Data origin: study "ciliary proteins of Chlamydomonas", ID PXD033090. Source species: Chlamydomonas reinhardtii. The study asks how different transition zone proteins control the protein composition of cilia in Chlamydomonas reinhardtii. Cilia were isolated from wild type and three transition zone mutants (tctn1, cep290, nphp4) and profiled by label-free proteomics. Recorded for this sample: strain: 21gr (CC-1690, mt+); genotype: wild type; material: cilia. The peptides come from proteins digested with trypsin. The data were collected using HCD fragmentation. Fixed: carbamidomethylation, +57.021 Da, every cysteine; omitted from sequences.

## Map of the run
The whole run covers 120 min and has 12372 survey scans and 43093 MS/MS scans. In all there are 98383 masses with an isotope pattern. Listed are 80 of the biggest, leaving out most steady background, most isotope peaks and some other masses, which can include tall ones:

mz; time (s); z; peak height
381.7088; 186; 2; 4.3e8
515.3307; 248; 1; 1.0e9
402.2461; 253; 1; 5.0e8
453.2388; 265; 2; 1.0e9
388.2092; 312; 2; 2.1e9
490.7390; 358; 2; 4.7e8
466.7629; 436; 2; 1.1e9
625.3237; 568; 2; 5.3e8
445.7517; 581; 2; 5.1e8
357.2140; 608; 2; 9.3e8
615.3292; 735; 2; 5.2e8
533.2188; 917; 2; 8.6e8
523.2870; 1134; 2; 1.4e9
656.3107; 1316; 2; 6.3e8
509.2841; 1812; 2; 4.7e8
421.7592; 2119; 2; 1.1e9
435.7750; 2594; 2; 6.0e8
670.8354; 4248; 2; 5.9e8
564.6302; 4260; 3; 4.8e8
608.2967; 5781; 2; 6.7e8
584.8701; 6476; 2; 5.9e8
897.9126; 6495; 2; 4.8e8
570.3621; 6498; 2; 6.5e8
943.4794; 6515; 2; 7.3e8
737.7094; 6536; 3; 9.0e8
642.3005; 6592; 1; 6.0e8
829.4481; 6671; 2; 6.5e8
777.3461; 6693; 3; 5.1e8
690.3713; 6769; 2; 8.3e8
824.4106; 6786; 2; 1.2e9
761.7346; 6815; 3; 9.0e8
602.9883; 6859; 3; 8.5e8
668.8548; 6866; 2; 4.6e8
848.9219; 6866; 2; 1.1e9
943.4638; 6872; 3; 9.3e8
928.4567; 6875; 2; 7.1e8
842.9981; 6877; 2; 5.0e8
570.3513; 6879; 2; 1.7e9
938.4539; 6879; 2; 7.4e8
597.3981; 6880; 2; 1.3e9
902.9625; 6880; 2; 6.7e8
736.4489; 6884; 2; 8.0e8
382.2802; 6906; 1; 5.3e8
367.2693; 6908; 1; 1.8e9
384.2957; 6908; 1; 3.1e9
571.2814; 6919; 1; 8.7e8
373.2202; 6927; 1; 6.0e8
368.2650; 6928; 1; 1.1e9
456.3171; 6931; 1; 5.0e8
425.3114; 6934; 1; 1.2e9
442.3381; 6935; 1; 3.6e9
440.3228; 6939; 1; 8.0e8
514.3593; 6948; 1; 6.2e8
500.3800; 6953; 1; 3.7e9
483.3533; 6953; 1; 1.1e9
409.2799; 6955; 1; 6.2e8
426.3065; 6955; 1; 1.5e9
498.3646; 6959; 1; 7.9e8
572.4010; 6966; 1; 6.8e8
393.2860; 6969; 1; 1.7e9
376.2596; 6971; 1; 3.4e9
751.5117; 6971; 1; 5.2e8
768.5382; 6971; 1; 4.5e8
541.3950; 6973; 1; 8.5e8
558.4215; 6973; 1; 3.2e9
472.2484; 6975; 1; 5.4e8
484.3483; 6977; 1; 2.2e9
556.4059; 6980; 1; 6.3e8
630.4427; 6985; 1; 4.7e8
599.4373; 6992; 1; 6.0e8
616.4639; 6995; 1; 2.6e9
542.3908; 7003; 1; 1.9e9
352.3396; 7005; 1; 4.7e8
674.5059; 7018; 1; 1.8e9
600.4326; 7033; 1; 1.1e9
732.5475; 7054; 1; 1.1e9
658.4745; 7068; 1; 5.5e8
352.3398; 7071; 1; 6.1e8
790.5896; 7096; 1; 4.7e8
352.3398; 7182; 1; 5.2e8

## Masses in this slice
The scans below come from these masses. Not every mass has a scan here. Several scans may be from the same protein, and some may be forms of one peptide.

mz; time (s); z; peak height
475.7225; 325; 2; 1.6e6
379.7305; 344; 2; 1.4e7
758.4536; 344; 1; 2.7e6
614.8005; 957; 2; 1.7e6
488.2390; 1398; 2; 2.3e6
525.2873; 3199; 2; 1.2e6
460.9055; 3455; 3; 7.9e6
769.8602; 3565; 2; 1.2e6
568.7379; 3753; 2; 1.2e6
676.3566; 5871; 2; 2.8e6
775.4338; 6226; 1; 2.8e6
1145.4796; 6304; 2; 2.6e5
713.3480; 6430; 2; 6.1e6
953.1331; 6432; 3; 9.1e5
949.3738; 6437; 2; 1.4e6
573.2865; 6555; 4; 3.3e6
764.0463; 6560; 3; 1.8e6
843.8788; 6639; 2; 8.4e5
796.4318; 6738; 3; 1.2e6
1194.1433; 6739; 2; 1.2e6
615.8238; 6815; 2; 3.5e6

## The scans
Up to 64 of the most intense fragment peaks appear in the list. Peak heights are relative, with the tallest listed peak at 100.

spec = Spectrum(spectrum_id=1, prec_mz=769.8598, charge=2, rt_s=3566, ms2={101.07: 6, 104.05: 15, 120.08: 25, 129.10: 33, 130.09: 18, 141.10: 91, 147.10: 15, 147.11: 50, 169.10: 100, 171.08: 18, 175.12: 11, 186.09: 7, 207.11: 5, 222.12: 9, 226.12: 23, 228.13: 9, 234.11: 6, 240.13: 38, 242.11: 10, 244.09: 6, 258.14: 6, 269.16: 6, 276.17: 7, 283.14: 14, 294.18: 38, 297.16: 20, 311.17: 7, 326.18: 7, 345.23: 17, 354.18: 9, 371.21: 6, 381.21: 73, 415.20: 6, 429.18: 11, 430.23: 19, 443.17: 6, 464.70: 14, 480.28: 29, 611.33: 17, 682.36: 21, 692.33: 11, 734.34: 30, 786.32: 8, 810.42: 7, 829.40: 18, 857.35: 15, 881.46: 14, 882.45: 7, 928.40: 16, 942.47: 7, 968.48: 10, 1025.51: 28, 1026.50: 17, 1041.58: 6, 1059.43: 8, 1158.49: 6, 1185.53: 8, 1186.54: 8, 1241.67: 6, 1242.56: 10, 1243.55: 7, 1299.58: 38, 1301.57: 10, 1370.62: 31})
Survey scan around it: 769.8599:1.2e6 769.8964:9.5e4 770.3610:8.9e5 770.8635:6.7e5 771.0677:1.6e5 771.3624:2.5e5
Peak identities:
  147.11 y1
  294.18 y2
  381.21 y3
  480.28 y4
  611.33 y5
  682.36 y6
  810.42 y7
  881.46 y8
  968.48 y9
  1025.51 y10
  1242.56 y12
  1299.58 y13
  1370.62 y14
  734.34 y15++
  169.10 b2
  240.13 b3
  297.16 b4
  354.18 b5
  857.35 b10
  928.40 b11
  1059.43 b12
  1158.49 b13
  129.10 y1-H2O
  130.09 y1-NH3
  276.17 y2-H2O
  222.12 b3-H2O
  141.10 a2
  269.16 a4
  326.18 a5
  186.09 int. AGG
  226.12 int. PAG
  283.14 int. PAGG
  443.17 int. PAGGC
  101.07 imm Q
  104.05 imm M
  120.08 imm F
Best match: APAGGCGSAQAMVSFK
Chance of being right: 0.99
Protein: Uncharacterized protein (CHLRE_07g321400v5, A0A2K3DJ22)

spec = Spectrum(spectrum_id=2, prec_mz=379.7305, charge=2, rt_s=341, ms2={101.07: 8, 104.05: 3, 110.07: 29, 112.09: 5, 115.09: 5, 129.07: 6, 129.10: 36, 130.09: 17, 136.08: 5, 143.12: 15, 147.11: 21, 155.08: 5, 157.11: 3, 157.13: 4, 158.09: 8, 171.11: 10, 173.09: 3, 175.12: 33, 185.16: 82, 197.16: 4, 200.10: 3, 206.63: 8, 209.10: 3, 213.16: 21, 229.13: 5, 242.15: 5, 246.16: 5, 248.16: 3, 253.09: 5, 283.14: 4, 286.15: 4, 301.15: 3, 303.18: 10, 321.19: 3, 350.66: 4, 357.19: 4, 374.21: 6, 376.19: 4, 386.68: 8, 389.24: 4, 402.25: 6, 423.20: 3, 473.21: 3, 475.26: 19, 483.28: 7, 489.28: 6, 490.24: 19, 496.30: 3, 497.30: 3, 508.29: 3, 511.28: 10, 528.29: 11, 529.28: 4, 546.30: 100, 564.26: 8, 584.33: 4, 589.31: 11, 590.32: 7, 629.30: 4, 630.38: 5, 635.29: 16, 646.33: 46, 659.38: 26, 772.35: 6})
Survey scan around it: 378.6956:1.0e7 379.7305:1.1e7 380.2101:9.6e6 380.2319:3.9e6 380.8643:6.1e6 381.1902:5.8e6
Peak identities:
  175.12 y1
  246.16 y2
  374.21 y3
  475.26 y4
  546.30 y5
  659.38 y6
  213.16 b2
  157.11 y1-H2O
  158.09 y1-NH3
  229.13 y2-NH3
  357.19 y3-NH3
  528.29 y5-H2O
  321.19 y6-H2O++
  185.16 a2
  155.08 int. AT-H2O
  173.09 int. AT
  200.10 int. QA
  283.14 int. ATQ-H2O
  301.15 int. ATQ
  101.07 imm Q
  112.09 imm R-NH3
Best match: VLATQAR
Chance of being right: 0.99
Protein: Uncharacterized protein (CHLRE_07g321400v5, A0A2K3DJ22)

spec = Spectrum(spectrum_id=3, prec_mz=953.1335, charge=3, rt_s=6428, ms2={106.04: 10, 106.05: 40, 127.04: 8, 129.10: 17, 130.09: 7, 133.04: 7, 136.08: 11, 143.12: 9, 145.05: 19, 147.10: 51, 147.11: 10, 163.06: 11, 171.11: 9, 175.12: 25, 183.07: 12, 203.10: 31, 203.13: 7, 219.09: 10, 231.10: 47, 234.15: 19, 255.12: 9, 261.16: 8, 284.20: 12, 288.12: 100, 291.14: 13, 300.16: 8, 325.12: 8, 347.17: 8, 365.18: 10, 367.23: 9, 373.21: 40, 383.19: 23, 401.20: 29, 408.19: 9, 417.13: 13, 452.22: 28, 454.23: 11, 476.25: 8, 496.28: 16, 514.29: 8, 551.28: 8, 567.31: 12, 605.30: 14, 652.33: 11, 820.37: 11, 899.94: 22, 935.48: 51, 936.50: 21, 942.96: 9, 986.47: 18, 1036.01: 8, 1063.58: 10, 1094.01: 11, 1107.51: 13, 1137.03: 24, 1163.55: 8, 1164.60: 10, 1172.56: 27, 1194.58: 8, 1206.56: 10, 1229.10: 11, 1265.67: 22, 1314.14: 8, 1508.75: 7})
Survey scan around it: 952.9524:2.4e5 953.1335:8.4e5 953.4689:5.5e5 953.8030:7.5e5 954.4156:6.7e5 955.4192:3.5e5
Peak identities:
  147.11 y1
  234.15 y2
  365.18 y3
  452.22 y4
  551.28 y5
  652.33 y6
  935.48 y9
  1063.58 y10
  1265.67 y12
  942.96 y18++
  986.47 y19++
  1036.01 y20++
  1137.03 y22++
  1172.56 y23++
  1229.10 y24++
  1314.14 y26++
  231.10 b2
  288.12 b3
  401.20 b4
  514.29 b5
  129.10 y1-H2O
  130.09 y1-NH3
  347.17 y3-H2O
  1163.55 y23-H2O++
  383.19 b4-H2O
  496.28 b5-H2O
  567.31 b6-H2O
  1194.58 b24-H2O++
  203.10 a2
  373.21 a4
  143.12 int. GL-CO
  171.11 int. GL
  284.20 int. GLL
  300.16 int. EGL
  133.04 imm C(cam)
Best match: TEGLLASDVSCDTGSVTTKPSVTVSMSK
Chance of being right: 0.99
Protein: Uncharacterized protein (CHLRE_07g321400v5, A0A2K3DJ22)

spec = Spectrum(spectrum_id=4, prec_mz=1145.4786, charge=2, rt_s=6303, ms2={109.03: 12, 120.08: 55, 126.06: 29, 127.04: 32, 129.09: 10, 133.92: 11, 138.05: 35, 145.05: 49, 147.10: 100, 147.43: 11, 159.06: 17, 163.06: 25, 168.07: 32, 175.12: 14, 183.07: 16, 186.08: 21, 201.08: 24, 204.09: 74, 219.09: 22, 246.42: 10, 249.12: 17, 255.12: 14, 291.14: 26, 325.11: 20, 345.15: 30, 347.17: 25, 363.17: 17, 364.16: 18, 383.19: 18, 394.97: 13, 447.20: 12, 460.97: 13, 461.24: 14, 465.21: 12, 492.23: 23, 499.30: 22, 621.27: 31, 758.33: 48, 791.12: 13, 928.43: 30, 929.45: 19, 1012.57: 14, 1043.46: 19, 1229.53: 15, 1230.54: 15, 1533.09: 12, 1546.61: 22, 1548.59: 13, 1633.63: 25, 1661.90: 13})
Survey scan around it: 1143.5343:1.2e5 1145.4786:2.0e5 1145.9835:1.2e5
Peak identities:
  175.12 y1
  461.24 y4
  621.27 y5
  758.33 y6
  928.43 y8
  1043.46 y9
  1229.53 y11
  1546.61 y14
  1633.63 y15
  363.17 b4
  345.15 b4-H2O
  492.23 b5-H2O
  120.08 imm F
  1230.54 y11 isotope
Best match: GGFTFFSSDDADDAVHCQGTR
Chance of being right: 0.99
Protein: Uncharacterized protein (CHLRE_07g321400v5, A0A2K3DJ22)

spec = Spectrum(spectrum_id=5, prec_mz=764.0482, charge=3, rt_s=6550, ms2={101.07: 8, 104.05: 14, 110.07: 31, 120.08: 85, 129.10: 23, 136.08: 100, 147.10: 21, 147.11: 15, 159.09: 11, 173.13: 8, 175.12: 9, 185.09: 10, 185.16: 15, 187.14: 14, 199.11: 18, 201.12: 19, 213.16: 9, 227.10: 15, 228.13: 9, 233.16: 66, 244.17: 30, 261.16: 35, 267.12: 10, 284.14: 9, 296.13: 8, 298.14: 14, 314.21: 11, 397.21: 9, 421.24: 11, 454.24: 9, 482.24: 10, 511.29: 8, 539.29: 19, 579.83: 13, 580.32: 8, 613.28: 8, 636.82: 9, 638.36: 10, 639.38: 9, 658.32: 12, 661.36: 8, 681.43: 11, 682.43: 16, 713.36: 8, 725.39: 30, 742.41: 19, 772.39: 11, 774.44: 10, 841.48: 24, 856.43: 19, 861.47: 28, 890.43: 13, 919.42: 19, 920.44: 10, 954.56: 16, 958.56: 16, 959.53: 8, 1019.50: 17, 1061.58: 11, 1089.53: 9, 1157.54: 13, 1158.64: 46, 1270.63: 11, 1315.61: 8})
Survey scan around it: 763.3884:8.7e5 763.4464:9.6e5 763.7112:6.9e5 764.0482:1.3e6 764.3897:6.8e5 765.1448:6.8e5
Peak identities:
  147.11 y1
  244.17 y2
  539.29 y5
  638.36 y6
  725.39 y7
  856.43 y8
  1019.50 y9
  261.16 b2
  1157.54 b10
  1270.63 b11
  129.10 y1-H2O
  233.16 a2
  173.13 int. VT-CO
  201.12 int. VT
  228.13 int. LN
  296.13 int. TGH
  101.07 imm Q
  104.05 imm M
  110.07 imm H
  120.08 imm F
  136.08 imm Y
Best match: FLLNMQHSEGIYMSVTGHPK at M+1
Chance of being right: 0.90
Protein: Uncharacterized protein (CHLRE_07g321400v5, A0A2K3DJ22)

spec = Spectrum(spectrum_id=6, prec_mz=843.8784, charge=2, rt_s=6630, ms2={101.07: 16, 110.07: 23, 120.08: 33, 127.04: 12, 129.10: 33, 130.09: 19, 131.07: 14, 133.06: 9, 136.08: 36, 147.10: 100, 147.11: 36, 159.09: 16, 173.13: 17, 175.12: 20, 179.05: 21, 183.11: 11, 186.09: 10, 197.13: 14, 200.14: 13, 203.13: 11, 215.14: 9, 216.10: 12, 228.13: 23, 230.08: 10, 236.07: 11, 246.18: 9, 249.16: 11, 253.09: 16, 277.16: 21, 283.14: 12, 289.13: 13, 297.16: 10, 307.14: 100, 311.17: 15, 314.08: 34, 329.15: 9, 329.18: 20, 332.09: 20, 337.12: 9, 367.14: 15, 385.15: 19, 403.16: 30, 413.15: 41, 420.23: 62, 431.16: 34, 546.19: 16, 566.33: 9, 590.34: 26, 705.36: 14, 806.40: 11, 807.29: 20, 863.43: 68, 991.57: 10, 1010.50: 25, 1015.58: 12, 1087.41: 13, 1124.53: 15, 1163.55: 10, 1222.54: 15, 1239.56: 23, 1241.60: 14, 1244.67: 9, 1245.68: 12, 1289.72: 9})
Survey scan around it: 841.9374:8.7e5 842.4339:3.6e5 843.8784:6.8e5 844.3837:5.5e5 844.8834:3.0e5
Peak identities:
  147.11 y1
  307.14 y2
  420.23 y3
  590.34 y5
  705.36 y6
  806.40 y7
  863.43 y8
  1010.50 y9
  1124.53 y10
  1239.56 y11
  129.10 y1-H2O
  130.09 y1-NH3
  289.13 y2-H2O
  1222.54 y11-NH3
  807.29 b7-NH3
  329.15 int. VDN
  120.08 imm F
Best match: CSTVDNFGTDGIICK
Chance of being right: 0.99
Protein: Uncharacterized protein (CHLRE_07g321400v5, A0A2K3DJ22)

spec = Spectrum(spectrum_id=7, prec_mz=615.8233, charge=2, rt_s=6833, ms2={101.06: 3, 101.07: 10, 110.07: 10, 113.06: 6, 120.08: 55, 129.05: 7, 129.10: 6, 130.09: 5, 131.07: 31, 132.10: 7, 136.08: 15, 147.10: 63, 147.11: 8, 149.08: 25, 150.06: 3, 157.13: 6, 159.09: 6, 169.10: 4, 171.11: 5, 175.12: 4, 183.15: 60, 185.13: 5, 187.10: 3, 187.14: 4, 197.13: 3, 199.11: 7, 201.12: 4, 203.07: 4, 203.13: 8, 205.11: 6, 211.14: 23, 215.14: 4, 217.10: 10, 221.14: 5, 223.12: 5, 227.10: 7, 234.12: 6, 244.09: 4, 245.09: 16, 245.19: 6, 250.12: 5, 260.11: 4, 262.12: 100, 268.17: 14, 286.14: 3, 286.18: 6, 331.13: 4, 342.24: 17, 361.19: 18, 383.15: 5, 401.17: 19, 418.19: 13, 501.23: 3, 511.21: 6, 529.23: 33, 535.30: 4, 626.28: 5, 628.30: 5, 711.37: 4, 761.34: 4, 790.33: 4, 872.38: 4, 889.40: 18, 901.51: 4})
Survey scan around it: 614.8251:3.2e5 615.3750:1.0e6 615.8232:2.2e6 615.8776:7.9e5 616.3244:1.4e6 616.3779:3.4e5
Peak identities:
  132.10 y1
  245.19 y2
  342.24 y3
  262.12 b2
  361.19 b3
  761.34 b7
  889.40 b8
  245.09 b2-NH3
  872.38 b8-NH3
  234.12 a2
  286.14 int. PTS
  331.13 int. SDQ
  401.17 int. PTSD
  529.23 int. PTSDQ
  626.28 int. PTSDQP
  101.07 imm Q
  120.08 imm F
Best match: FNVPTSDQPIL
Chance of being right: 0.99
Protein: Uncharacterized protein (CHLRE_07g321400v5, A0A2K3DJ22)

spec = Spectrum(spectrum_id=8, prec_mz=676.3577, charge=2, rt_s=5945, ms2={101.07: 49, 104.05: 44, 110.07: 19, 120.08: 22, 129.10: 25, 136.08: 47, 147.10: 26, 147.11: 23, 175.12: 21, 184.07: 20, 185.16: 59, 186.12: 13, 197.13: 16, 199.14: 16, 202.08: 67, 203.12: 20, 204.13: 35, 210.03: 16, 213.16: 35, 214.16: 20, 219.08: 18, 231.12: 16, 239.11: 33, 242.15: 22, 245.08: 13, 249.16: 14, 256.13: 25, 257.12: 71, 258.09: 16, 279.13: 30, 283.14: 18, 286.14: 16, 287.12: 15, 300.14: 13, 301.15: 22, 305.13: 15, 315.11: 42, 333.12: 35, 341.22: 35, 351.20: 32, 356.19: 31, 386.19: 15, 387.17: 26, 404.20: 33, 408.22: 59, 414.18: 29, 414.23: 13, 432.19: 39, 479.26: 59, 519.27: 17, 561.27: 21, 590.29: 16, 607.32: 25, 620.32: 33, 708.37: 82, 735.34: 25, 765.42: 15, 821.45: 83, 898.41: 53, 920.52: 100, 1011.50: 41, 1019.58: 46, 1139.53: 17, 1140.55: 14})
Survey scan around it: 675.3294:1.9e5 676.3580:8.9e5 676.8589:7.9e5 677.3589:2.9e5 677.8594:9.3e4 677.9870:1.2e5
Peak identities:
  147.11 y1
  204.13 y2
  351.20 y3
  408.22 y4
  479.26 y5
  607.32 y6
  708.37 y7
  821.45 y8
  920.52 y9
  1019.58 y10
  202.08 b3
  333.12 b4
  432.19 b5
  129.10 y1-H2O
  186.12 y2-H2O
  590.29 y6-NH3
  184.07 b3-H2O
  315.11 b4-H2O
  414.18 b5-H2O
  305.13 a4
  404.20 a5
  185.16 int. VL-CO
  199.14 int. VV
  203.12 int. MV-CO
  213.16 int. VL
  219.08 int. SM
  231.12 int. MV
  257.12 int. QAG
  283.14 int. TQA-H2O
  301.15 int. TQA
  414.23 int. LTQA
  101.07 imm Q
  104.05 imm M
  120.08 imm F
Best match: GGSMVVLTQAGFGK
Chance of being right: 0.99
Protein: Uncharacterized protein (CHLRE_07g321400v5, A0A2K3DJ22)

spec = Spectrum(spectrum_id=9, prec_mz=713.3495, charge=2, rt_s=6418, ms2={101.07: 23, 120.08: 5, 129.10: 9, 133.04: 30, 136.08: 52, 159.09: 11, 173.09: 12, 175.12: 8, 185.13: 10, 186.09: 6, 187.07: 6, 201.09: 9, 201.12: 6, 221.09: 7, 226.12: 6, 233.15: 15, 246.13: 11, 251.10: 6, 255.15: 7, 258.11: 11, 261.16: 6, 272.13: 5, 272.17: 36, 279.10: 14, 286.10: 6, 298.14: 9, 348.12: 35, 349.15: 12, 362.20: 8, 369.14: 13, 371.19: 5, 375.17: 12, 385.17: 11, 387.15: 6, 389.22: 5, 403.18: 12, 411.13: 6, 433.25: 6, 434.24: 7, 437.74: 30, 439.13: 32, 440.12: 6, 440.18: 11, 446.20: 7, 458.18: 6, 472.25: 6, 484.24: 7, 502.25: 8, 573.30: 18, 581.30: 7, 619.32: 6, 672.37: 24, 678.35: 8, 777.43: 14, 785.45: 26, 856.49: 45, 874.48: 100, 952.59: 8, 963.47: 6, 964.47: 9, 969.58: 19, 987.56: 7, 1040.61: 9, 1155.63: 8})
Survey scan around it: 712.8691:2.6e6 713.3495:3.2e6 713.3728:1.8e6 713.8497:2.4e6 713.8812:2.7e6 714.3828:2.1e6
Peak identities:
  175.12 y1
  581.30 y5
  777.43 y7
  389.22 y7++
  874.48 y8
  437.74 y8++
  987.56 y9
  279.10 b2
  439.13 b3
  251.10 a2
  411.13 a3
  120.08 imm F
  133.04 imm C(cam)
  136.08 imm Y
Best match: YDCLPPVFATSR
Chance of being right: 0.99
Protein: Uncharacterized protein (CHLRE_07g321400v5, A0A2K3DJ22)
Another precursor seems to contribute: EAADALALVTAEPR/2 at m/z 713.88, with b2 201.09, y2 272.17, b4 387.15, y4 472.25, y5 573.30, y6 672.37, y7 785.45, y8 856.49, y9 969.58, y10 1040.61, y11 1155.63

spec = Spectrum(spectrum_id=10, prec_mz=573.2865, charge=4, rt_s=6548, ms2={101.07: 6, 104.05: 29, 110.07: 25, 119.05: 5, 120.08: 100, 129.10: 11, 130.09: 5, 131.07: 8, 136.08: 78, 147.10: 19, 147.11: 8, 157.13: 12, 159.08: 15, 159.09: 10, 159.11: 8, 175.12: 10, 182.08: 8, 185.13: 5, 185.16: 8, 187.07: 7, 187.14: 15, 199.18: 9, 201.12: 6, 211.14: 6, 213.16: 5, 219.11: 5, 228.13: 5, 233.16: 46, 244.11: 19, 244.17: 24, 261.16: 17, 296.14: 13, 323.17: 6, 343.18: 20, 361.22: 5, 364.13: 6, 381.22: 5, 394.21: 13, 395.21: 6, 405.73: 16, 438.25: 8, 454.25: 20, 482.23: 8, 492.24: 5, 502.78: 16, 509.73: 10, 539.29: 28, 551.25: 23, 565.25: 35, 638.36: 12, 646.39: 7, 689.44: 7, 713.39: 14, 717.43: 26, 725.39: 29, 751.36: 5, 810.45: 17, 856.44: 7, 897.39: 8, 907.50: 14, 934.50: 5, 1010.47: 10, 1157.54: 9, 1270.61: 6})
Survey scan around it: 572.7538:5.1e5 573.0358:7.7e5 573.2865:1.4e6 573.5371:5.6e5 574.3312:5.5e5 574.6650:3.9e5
Peak identities:
  147.11 y1
  244.17 y2
  438.25 y4
  539.29 y5
  638.36 y6
  725.39 y7
  856.44 y8
  261.16 b2
  1157.54 b10
  1270.61 b11
  129.10 y1-H2O
  130.09 y1-NH3
  233.16 a2
  159.08 int. TG
  187.07 int. EG
  201.12 int. VT
  228.13 int. LN
  296.14 int. TGH
  395.21 int. VTGH
  101.07 imm Q
  104.05 imm M
  110.07 imm H
  120.08 imm F
  136.08 imm Y
Best match: FLLNMQHSEGIYMSVTGHPK at M+1
Chance of being right: 0.99
Protein: Uncharacterized protein (CHLRE_07g321400v5, A0A2K3DJ22)

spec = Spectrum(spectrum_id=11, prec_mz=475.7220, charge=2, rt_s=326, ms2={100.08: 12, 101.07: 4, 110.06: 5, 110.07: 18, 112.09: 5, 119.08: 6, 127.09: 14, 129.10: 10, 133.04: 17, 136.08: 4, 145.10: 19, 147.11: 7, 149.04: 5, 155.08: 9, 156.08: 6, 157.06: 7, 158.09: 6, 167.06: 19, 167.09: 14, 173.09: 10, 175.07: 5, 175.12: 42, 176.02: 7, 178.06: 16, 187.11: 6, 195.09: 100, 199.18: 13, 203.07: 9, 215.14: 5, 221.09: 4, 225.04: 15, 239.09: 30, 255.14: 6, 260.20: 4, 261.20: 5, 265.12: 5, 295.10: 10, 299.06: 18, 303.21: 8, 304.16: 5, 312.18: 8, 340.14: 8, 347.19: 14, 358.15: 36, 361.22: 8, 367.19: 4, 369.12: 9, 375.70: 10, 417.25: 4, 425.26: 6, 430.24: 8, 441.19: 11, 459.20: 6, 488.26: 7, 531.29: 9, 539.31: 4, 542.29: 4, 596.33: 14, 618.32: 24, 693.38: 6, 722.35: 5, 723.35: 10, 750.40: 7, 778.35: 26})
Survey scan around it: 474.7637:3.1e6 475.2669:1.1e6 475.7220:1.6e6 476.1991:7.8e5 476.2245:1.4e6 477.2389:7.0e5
Peak identities:
  175.12 y1
  304.16 y2
  417.25 y3
  531.29 y4
  618.32 y5
  778.35 y6
  173.09 b2
  158.09 y1-NH3
  155.08 b2-H2O
  145.10 a2
  112.09 imm R-NH3
  133.04 imm C(cam)
Best match: ATCSNLER
Chance of being right: 0.99
Protein: Uncharacterized protein (CHLRE_07g321400v5, A0A2K3DJ22)

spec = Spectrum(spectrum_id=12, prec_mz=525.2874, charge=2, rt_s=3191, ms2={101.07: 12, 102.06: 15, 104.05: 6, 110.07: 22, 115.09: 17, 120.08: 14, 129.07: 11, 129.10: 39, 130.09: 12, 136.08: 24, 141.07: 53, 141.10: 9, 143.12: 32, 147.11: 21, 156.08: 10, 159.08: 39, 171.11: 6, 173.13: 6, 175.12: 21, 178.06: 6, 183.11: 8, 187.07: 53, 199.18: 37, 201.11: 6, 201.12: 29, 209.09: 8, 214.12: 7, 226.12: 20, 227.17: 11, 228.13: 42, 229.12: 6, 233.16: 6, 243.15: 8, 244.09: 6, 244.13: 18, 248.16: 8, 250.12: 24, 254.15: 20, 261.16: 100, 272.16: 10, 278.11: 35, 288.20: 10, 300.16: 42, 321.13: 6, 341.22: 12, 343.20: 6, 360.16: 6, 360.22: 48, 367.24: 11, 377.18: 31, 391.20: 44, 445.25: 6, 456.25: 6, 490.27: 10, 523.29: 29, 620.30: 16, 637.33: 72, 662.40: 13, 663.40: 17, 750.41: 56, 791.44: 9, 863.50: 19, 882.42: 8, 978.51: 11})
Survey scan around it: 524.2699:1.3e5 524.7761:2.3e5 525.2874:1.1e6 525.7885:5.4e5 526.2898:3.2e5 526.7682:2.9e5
Peak identities:
  147.11 y1
  261.16 y2
  360.22 y3
  523.29 y4
  637.33 y5
  750.41 y6
  863.50 y7
  187.07 b2
  300.16 b3
  129.10 y1-H2O
  130.09 y1-NH3
  243.15 y2-H2O
  244.13 y2-NH3
  343.20 y3-NH3
  620.30 y5-NH3
  159.08 a2
  272.16 a3
  199.18 int. II-CO
  201.12 int. DI-CO
  214.12 int. VN
  227.17 int. II
  228.13 int. IN
  229.12 int. DI
  250.12 int. NY-CO
  278.11 int. NY
  341.22 int. IIN
  377.18 int. NYV
  391.20 int. INY
  136.08 imm Y
Best match: ADIINYVNK
Chance of being right: 0.99
Protein: Uncharacterized protein (CHLRE_07g321400v5, A0A2K3DJ22)

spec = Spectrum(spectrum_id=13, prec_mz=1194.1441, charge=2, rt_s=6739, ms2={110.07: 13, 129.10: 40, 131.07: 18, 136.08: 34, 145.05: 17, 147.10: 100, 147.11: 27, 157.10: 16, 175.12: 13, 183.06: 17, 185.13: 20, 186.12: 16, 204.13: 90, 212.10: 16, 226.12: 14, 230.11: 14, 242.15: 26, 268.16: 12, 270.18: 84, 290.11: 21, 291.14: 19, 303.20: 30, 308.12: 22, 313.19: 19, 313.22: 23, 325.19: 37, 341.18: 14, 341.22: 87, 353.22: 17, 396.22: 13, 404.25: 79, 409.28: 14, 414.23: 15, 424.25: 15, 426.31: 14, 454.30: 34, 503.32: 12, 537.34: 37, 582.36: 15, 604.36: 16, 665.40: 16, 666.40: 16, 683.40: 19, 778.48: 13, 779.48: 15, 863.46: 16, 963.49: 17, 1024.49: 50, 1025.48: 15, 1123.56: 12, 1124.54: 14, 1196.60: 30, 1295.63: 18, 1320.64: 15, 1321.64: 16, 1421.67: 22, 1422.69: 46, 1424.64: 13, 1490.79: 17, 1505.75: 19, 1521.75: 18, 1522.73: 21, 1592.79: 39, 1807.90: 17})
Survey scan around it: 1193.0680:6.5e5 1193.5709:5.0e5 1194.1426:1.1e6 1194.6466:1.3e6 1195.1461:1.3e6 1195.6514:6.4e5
Peak identities:
  147.11 y1
  204.13 y2
  303.20 y3
  404.25 y4
  503.32 y5
  604.36 y6
  1320.64 y13
  1421.67 y14
  157.10 b2
  270.18 b3
  341.22 b4
  454.30 b5
  582.36 b6
  186.12 y2-H2O
  665.40 b7-H2O
  778.48 b8-H2O
  779.48 b8-NH3
  129.10 a2
  313.22 a4
  426.31 a5
  313.19 int. ALQ
  414.23 int. ALQT
  1321.64 y13 isotope
Best match: GVLALQTIAVTNQDTSGNTVTVGK
Chance of being right: 0.99
Protein: Uncharacterized protein (CHLRE_07g321400v5, A0A2K3DJ22)

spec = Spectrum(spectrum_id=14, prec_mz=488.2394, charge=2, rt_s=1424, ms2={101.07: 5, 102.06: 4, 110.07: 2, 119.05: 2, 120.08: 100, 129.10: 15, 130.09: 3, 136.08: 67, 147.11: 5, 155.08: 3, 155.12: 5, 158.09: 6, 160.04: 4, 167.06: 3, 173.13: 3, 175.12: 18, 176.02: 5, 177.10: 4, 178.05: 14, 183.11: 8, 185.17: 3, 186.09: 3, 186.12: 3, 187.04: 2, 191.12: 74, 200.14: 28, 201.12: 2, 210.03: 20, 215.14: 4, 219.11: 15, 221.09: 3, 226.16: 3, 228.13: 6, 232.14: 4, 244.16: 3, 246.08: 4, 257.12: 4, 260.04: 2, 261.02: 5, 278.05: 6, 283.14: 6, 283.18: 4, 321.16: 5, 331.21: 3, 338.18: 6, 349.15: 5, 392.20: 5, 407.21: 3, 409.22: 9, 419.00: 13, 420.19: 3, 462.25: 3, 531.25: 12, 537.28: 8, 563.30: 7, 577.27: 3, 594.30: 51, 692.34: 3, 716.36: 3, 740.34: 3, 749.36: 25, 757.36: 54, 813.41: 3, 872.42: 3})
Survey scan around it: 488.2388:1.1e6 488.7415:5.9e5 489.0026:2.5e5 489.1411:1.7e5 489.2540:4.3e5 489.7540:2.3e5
Peak identities:
  175.12 y1
  338.18 y2
  409.22 y3
  537.28 y4
  594.30 y5
  757.36 y6
  219.11 b2
  158.09 y1-NH3
  321.16 y2-NH3
  392.20 y3-NH3
  577.27 y5-NH3
  740.34 y6-NH3
  191.12 a2
  186.09 int. GQ
  221.09 int. YG
  257.12 int. GQA
  349.15 int. YGQ
  420.19 int. YGQA
  101.07 imm Q
  120.08 imm F
  136.08 imm Y
Best match: AFYGQAYR
Chance of being right: 0.99
Protein: Uncharacterized protein (CHLRE_07g321400v5, A0A2K3DJ22)

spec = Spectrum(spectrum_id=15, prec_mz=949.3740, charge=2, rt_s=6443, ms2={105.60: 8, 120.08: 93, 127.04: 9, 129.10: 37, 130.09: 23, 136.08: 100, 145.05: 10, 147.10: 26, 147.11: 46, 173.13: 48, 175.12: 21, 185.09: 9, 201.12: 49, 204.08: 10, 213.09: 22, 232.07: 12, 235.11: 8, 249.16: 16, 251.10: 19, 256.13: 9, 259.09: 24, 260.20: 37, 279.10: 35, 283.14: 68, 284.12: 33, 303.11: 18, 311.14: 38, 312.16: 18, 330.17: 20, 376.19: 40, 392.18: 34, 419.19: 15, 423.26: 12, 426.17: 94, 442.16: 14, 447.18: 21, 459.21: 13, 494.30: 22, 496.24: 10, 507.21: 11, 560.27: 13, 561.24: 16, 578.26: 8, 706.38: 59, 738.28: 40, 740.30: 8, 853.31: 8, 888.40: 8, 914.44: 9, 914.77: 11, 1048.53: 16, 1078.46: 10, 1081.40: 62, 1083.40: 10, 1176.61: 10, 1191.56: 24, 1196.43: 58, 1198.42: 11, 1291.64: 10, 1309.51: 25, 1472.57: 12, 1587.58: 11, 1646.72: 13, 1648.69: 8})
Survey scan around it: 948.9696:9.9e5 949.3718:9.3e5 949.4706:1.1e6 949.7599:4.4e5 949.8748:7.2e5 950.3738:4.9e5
Peak identities:
  175.12 y1
  376.19 y3
  578.26 y5
  738.28 y6
  853.31 y7
  1081.40 y9
  1196.43 y10
  1309.51 y11
  1472.57 y12
  1587.58 y13
  311.14 b2
  426.17 b3
  283.14 a2
  185.09 int. PD-CO
  213.09 int. PD
  251.10 int. YD-CO
  279.10 int. YD
  392.18 int. DYL
  442.16 int. YDY
  507.21 int. DYLD
  120.08 imm F
  136.08 imm Y
Best match: FYDYLDMPDCSDSNR
Chance of being right: 0.99
Protein: Uncharacterized protein (CHLRE_07g321400v5, A0A2K3DJ22)
Another precursor seems to contribute: SLEEFDKDNIPDAYIK/2 at m/z 948.97, with y1 147.11, b2 201.12, y2 260.20, b3 330.17, y3 423.26, b4 459.21, y4 494.30, y6 706.38, y9 1048.53, b9 1078.46, b10 1191.56

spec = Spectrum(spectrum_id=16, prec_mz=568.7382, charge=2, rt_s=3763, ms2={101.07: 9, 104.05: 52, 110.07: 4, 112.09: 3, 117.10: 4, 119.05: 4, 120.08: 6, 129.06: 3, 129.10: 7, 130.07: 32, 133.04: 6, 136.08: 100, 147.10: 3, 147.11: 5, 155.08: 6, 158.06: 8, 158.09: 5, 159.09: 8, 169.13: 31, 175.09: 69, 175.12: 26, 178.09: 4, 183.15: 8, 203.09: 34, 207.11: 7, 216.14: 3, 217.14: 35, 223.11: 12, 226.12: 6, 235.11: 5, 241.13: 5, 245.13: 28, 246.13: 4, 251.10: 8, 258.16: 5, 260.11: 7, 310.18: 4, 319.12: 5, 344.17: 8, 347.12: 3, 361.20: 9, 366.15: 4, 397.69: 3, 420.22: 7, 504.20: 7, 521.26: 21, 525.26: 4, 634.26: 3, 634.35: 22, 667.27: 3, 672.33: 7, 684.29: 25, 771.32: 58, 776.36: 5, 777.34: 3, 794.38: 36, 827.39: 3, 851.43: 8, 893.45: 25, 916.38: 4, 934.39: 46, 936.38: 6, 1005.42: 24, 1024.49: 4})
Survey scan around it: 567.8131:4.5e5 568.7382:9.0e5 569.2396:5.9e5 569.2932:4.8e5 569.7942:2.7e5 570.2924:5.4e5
Peak identities:
  175.12 y1
  361.20 y2
  684.29 y4
  771.32 y5
  934.39 y6
  1005.42 y7
  203.09 b2
  366.15 b3
  158.09 y1-NH3
  344.17 y2-NH3
  504.20 y3-NH3
  667.27 y4-NH3
  916.38 y6-H2O
  175.09 a2
  207.11 int. AY-CO
  223.11 int. YS-CO
  235.11 int. AY
  251.10 int. YS
  319.12 int. CW-CO
  347.12 int. CW
  104.05 imm M
  112.09 imm R-NH3
  133.04 imm C(cam)
  136.08 imm Y
  159.09 imm W
Best match: MAYSYCWR
Chance of being right: 0.99
Protein: Uncharacterized protein (CHLRE_07g321400v5, A0A2K3DJ22)

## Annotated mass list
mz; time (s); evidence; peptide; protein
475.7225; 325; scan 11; ATCSNLER; Uncharacterized protein (A0A2K3DJ22)
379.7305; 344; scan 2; VLATQAR; Uncharacterized protein (A0A2K3DJ22)
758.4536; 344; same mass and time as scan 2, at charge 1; VLATQAR; Uncharacterized protein (A0A2K3DJ22)
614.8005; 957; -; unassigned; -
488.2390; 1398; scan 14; AFYGQAYR; Uncharacterized protein (A0A2K3DJ22)
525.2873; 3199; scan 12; ADIINYVNK; Uncharacterized protein (A0A2K3DJ22)
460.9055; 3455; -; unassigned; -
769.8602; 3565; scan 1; APAGGCGSAQAMVSFK; Uncharacterized protein (A0A2K3DJ22)
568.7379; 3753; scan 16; MAYSYCWR; Uncharacterized protein (A0A2K3DJ22)
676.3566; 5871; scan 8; GGSMVVLTQAGFGK; Uncharacterized protein (A0A2K3DJ22)
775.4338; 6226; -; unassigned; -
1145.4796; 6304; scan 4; GGFTFFSSDDADDAVHCQGTR; Uncharacterized protein (A0A2K3DJ22)
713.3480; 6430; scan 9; YDCLPPVFATSR; Uncharacterized protein (A0A2K3DJ22)
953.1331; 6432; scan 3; TEGLLASDVSCDTGSVTTKPSVTVSMSK; Uncharacterized protein (A0A2K3DJ22)
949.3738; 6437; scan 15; FYDYLDMPDCSDSNR; Uncharacterized protein (A0A2K3DJ22)
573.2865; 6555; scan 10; FLLNMQHSEGIYMSVTGHPK at M+1; Uncharacterized protein (A0A2K3DJ22)
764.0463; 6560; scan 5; FLLNMQHSEGIYMSVTGHPK at M+1; Uncharacterized protein (A0A2K3DJ22)
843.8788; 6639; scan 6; CSTVDNFGTDGIICK; Uncharacterized protein (A0A2K3DJ22)
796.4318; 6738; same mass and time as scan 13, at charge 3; GVLALQTIAVTNQDTSGNTVTVGK; Uncharacterized protein (A0A2K3DJ22)
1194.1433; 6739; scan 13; GVLALQTIAVTNQDTSGNTVTVGK; Uncharacterized protein (A0A2K3DJ22)
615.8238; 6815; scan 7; FNVPTSDQPIL; Uncharacterized protein (A0A2K3DJ22)

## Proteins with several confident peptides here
- Scans 1, 2, 3, 4, 5, 6, 7, 8, 9, 10, 11, 12, 13, 14, 15 and 16: 15 peptides of Uncharacterized protein (CHLRE_07g321400v5, A0A2K3DJ22). These scans cover residues 117-137, 236-244, 246-259, 317-323, 443-457, 477-500, 1041-1056, 1260-1279, 1282-1289, 1299-1318, 1452-1459, 1621-1635, 1660-1670 and 1718-1745 of its 1914 residues.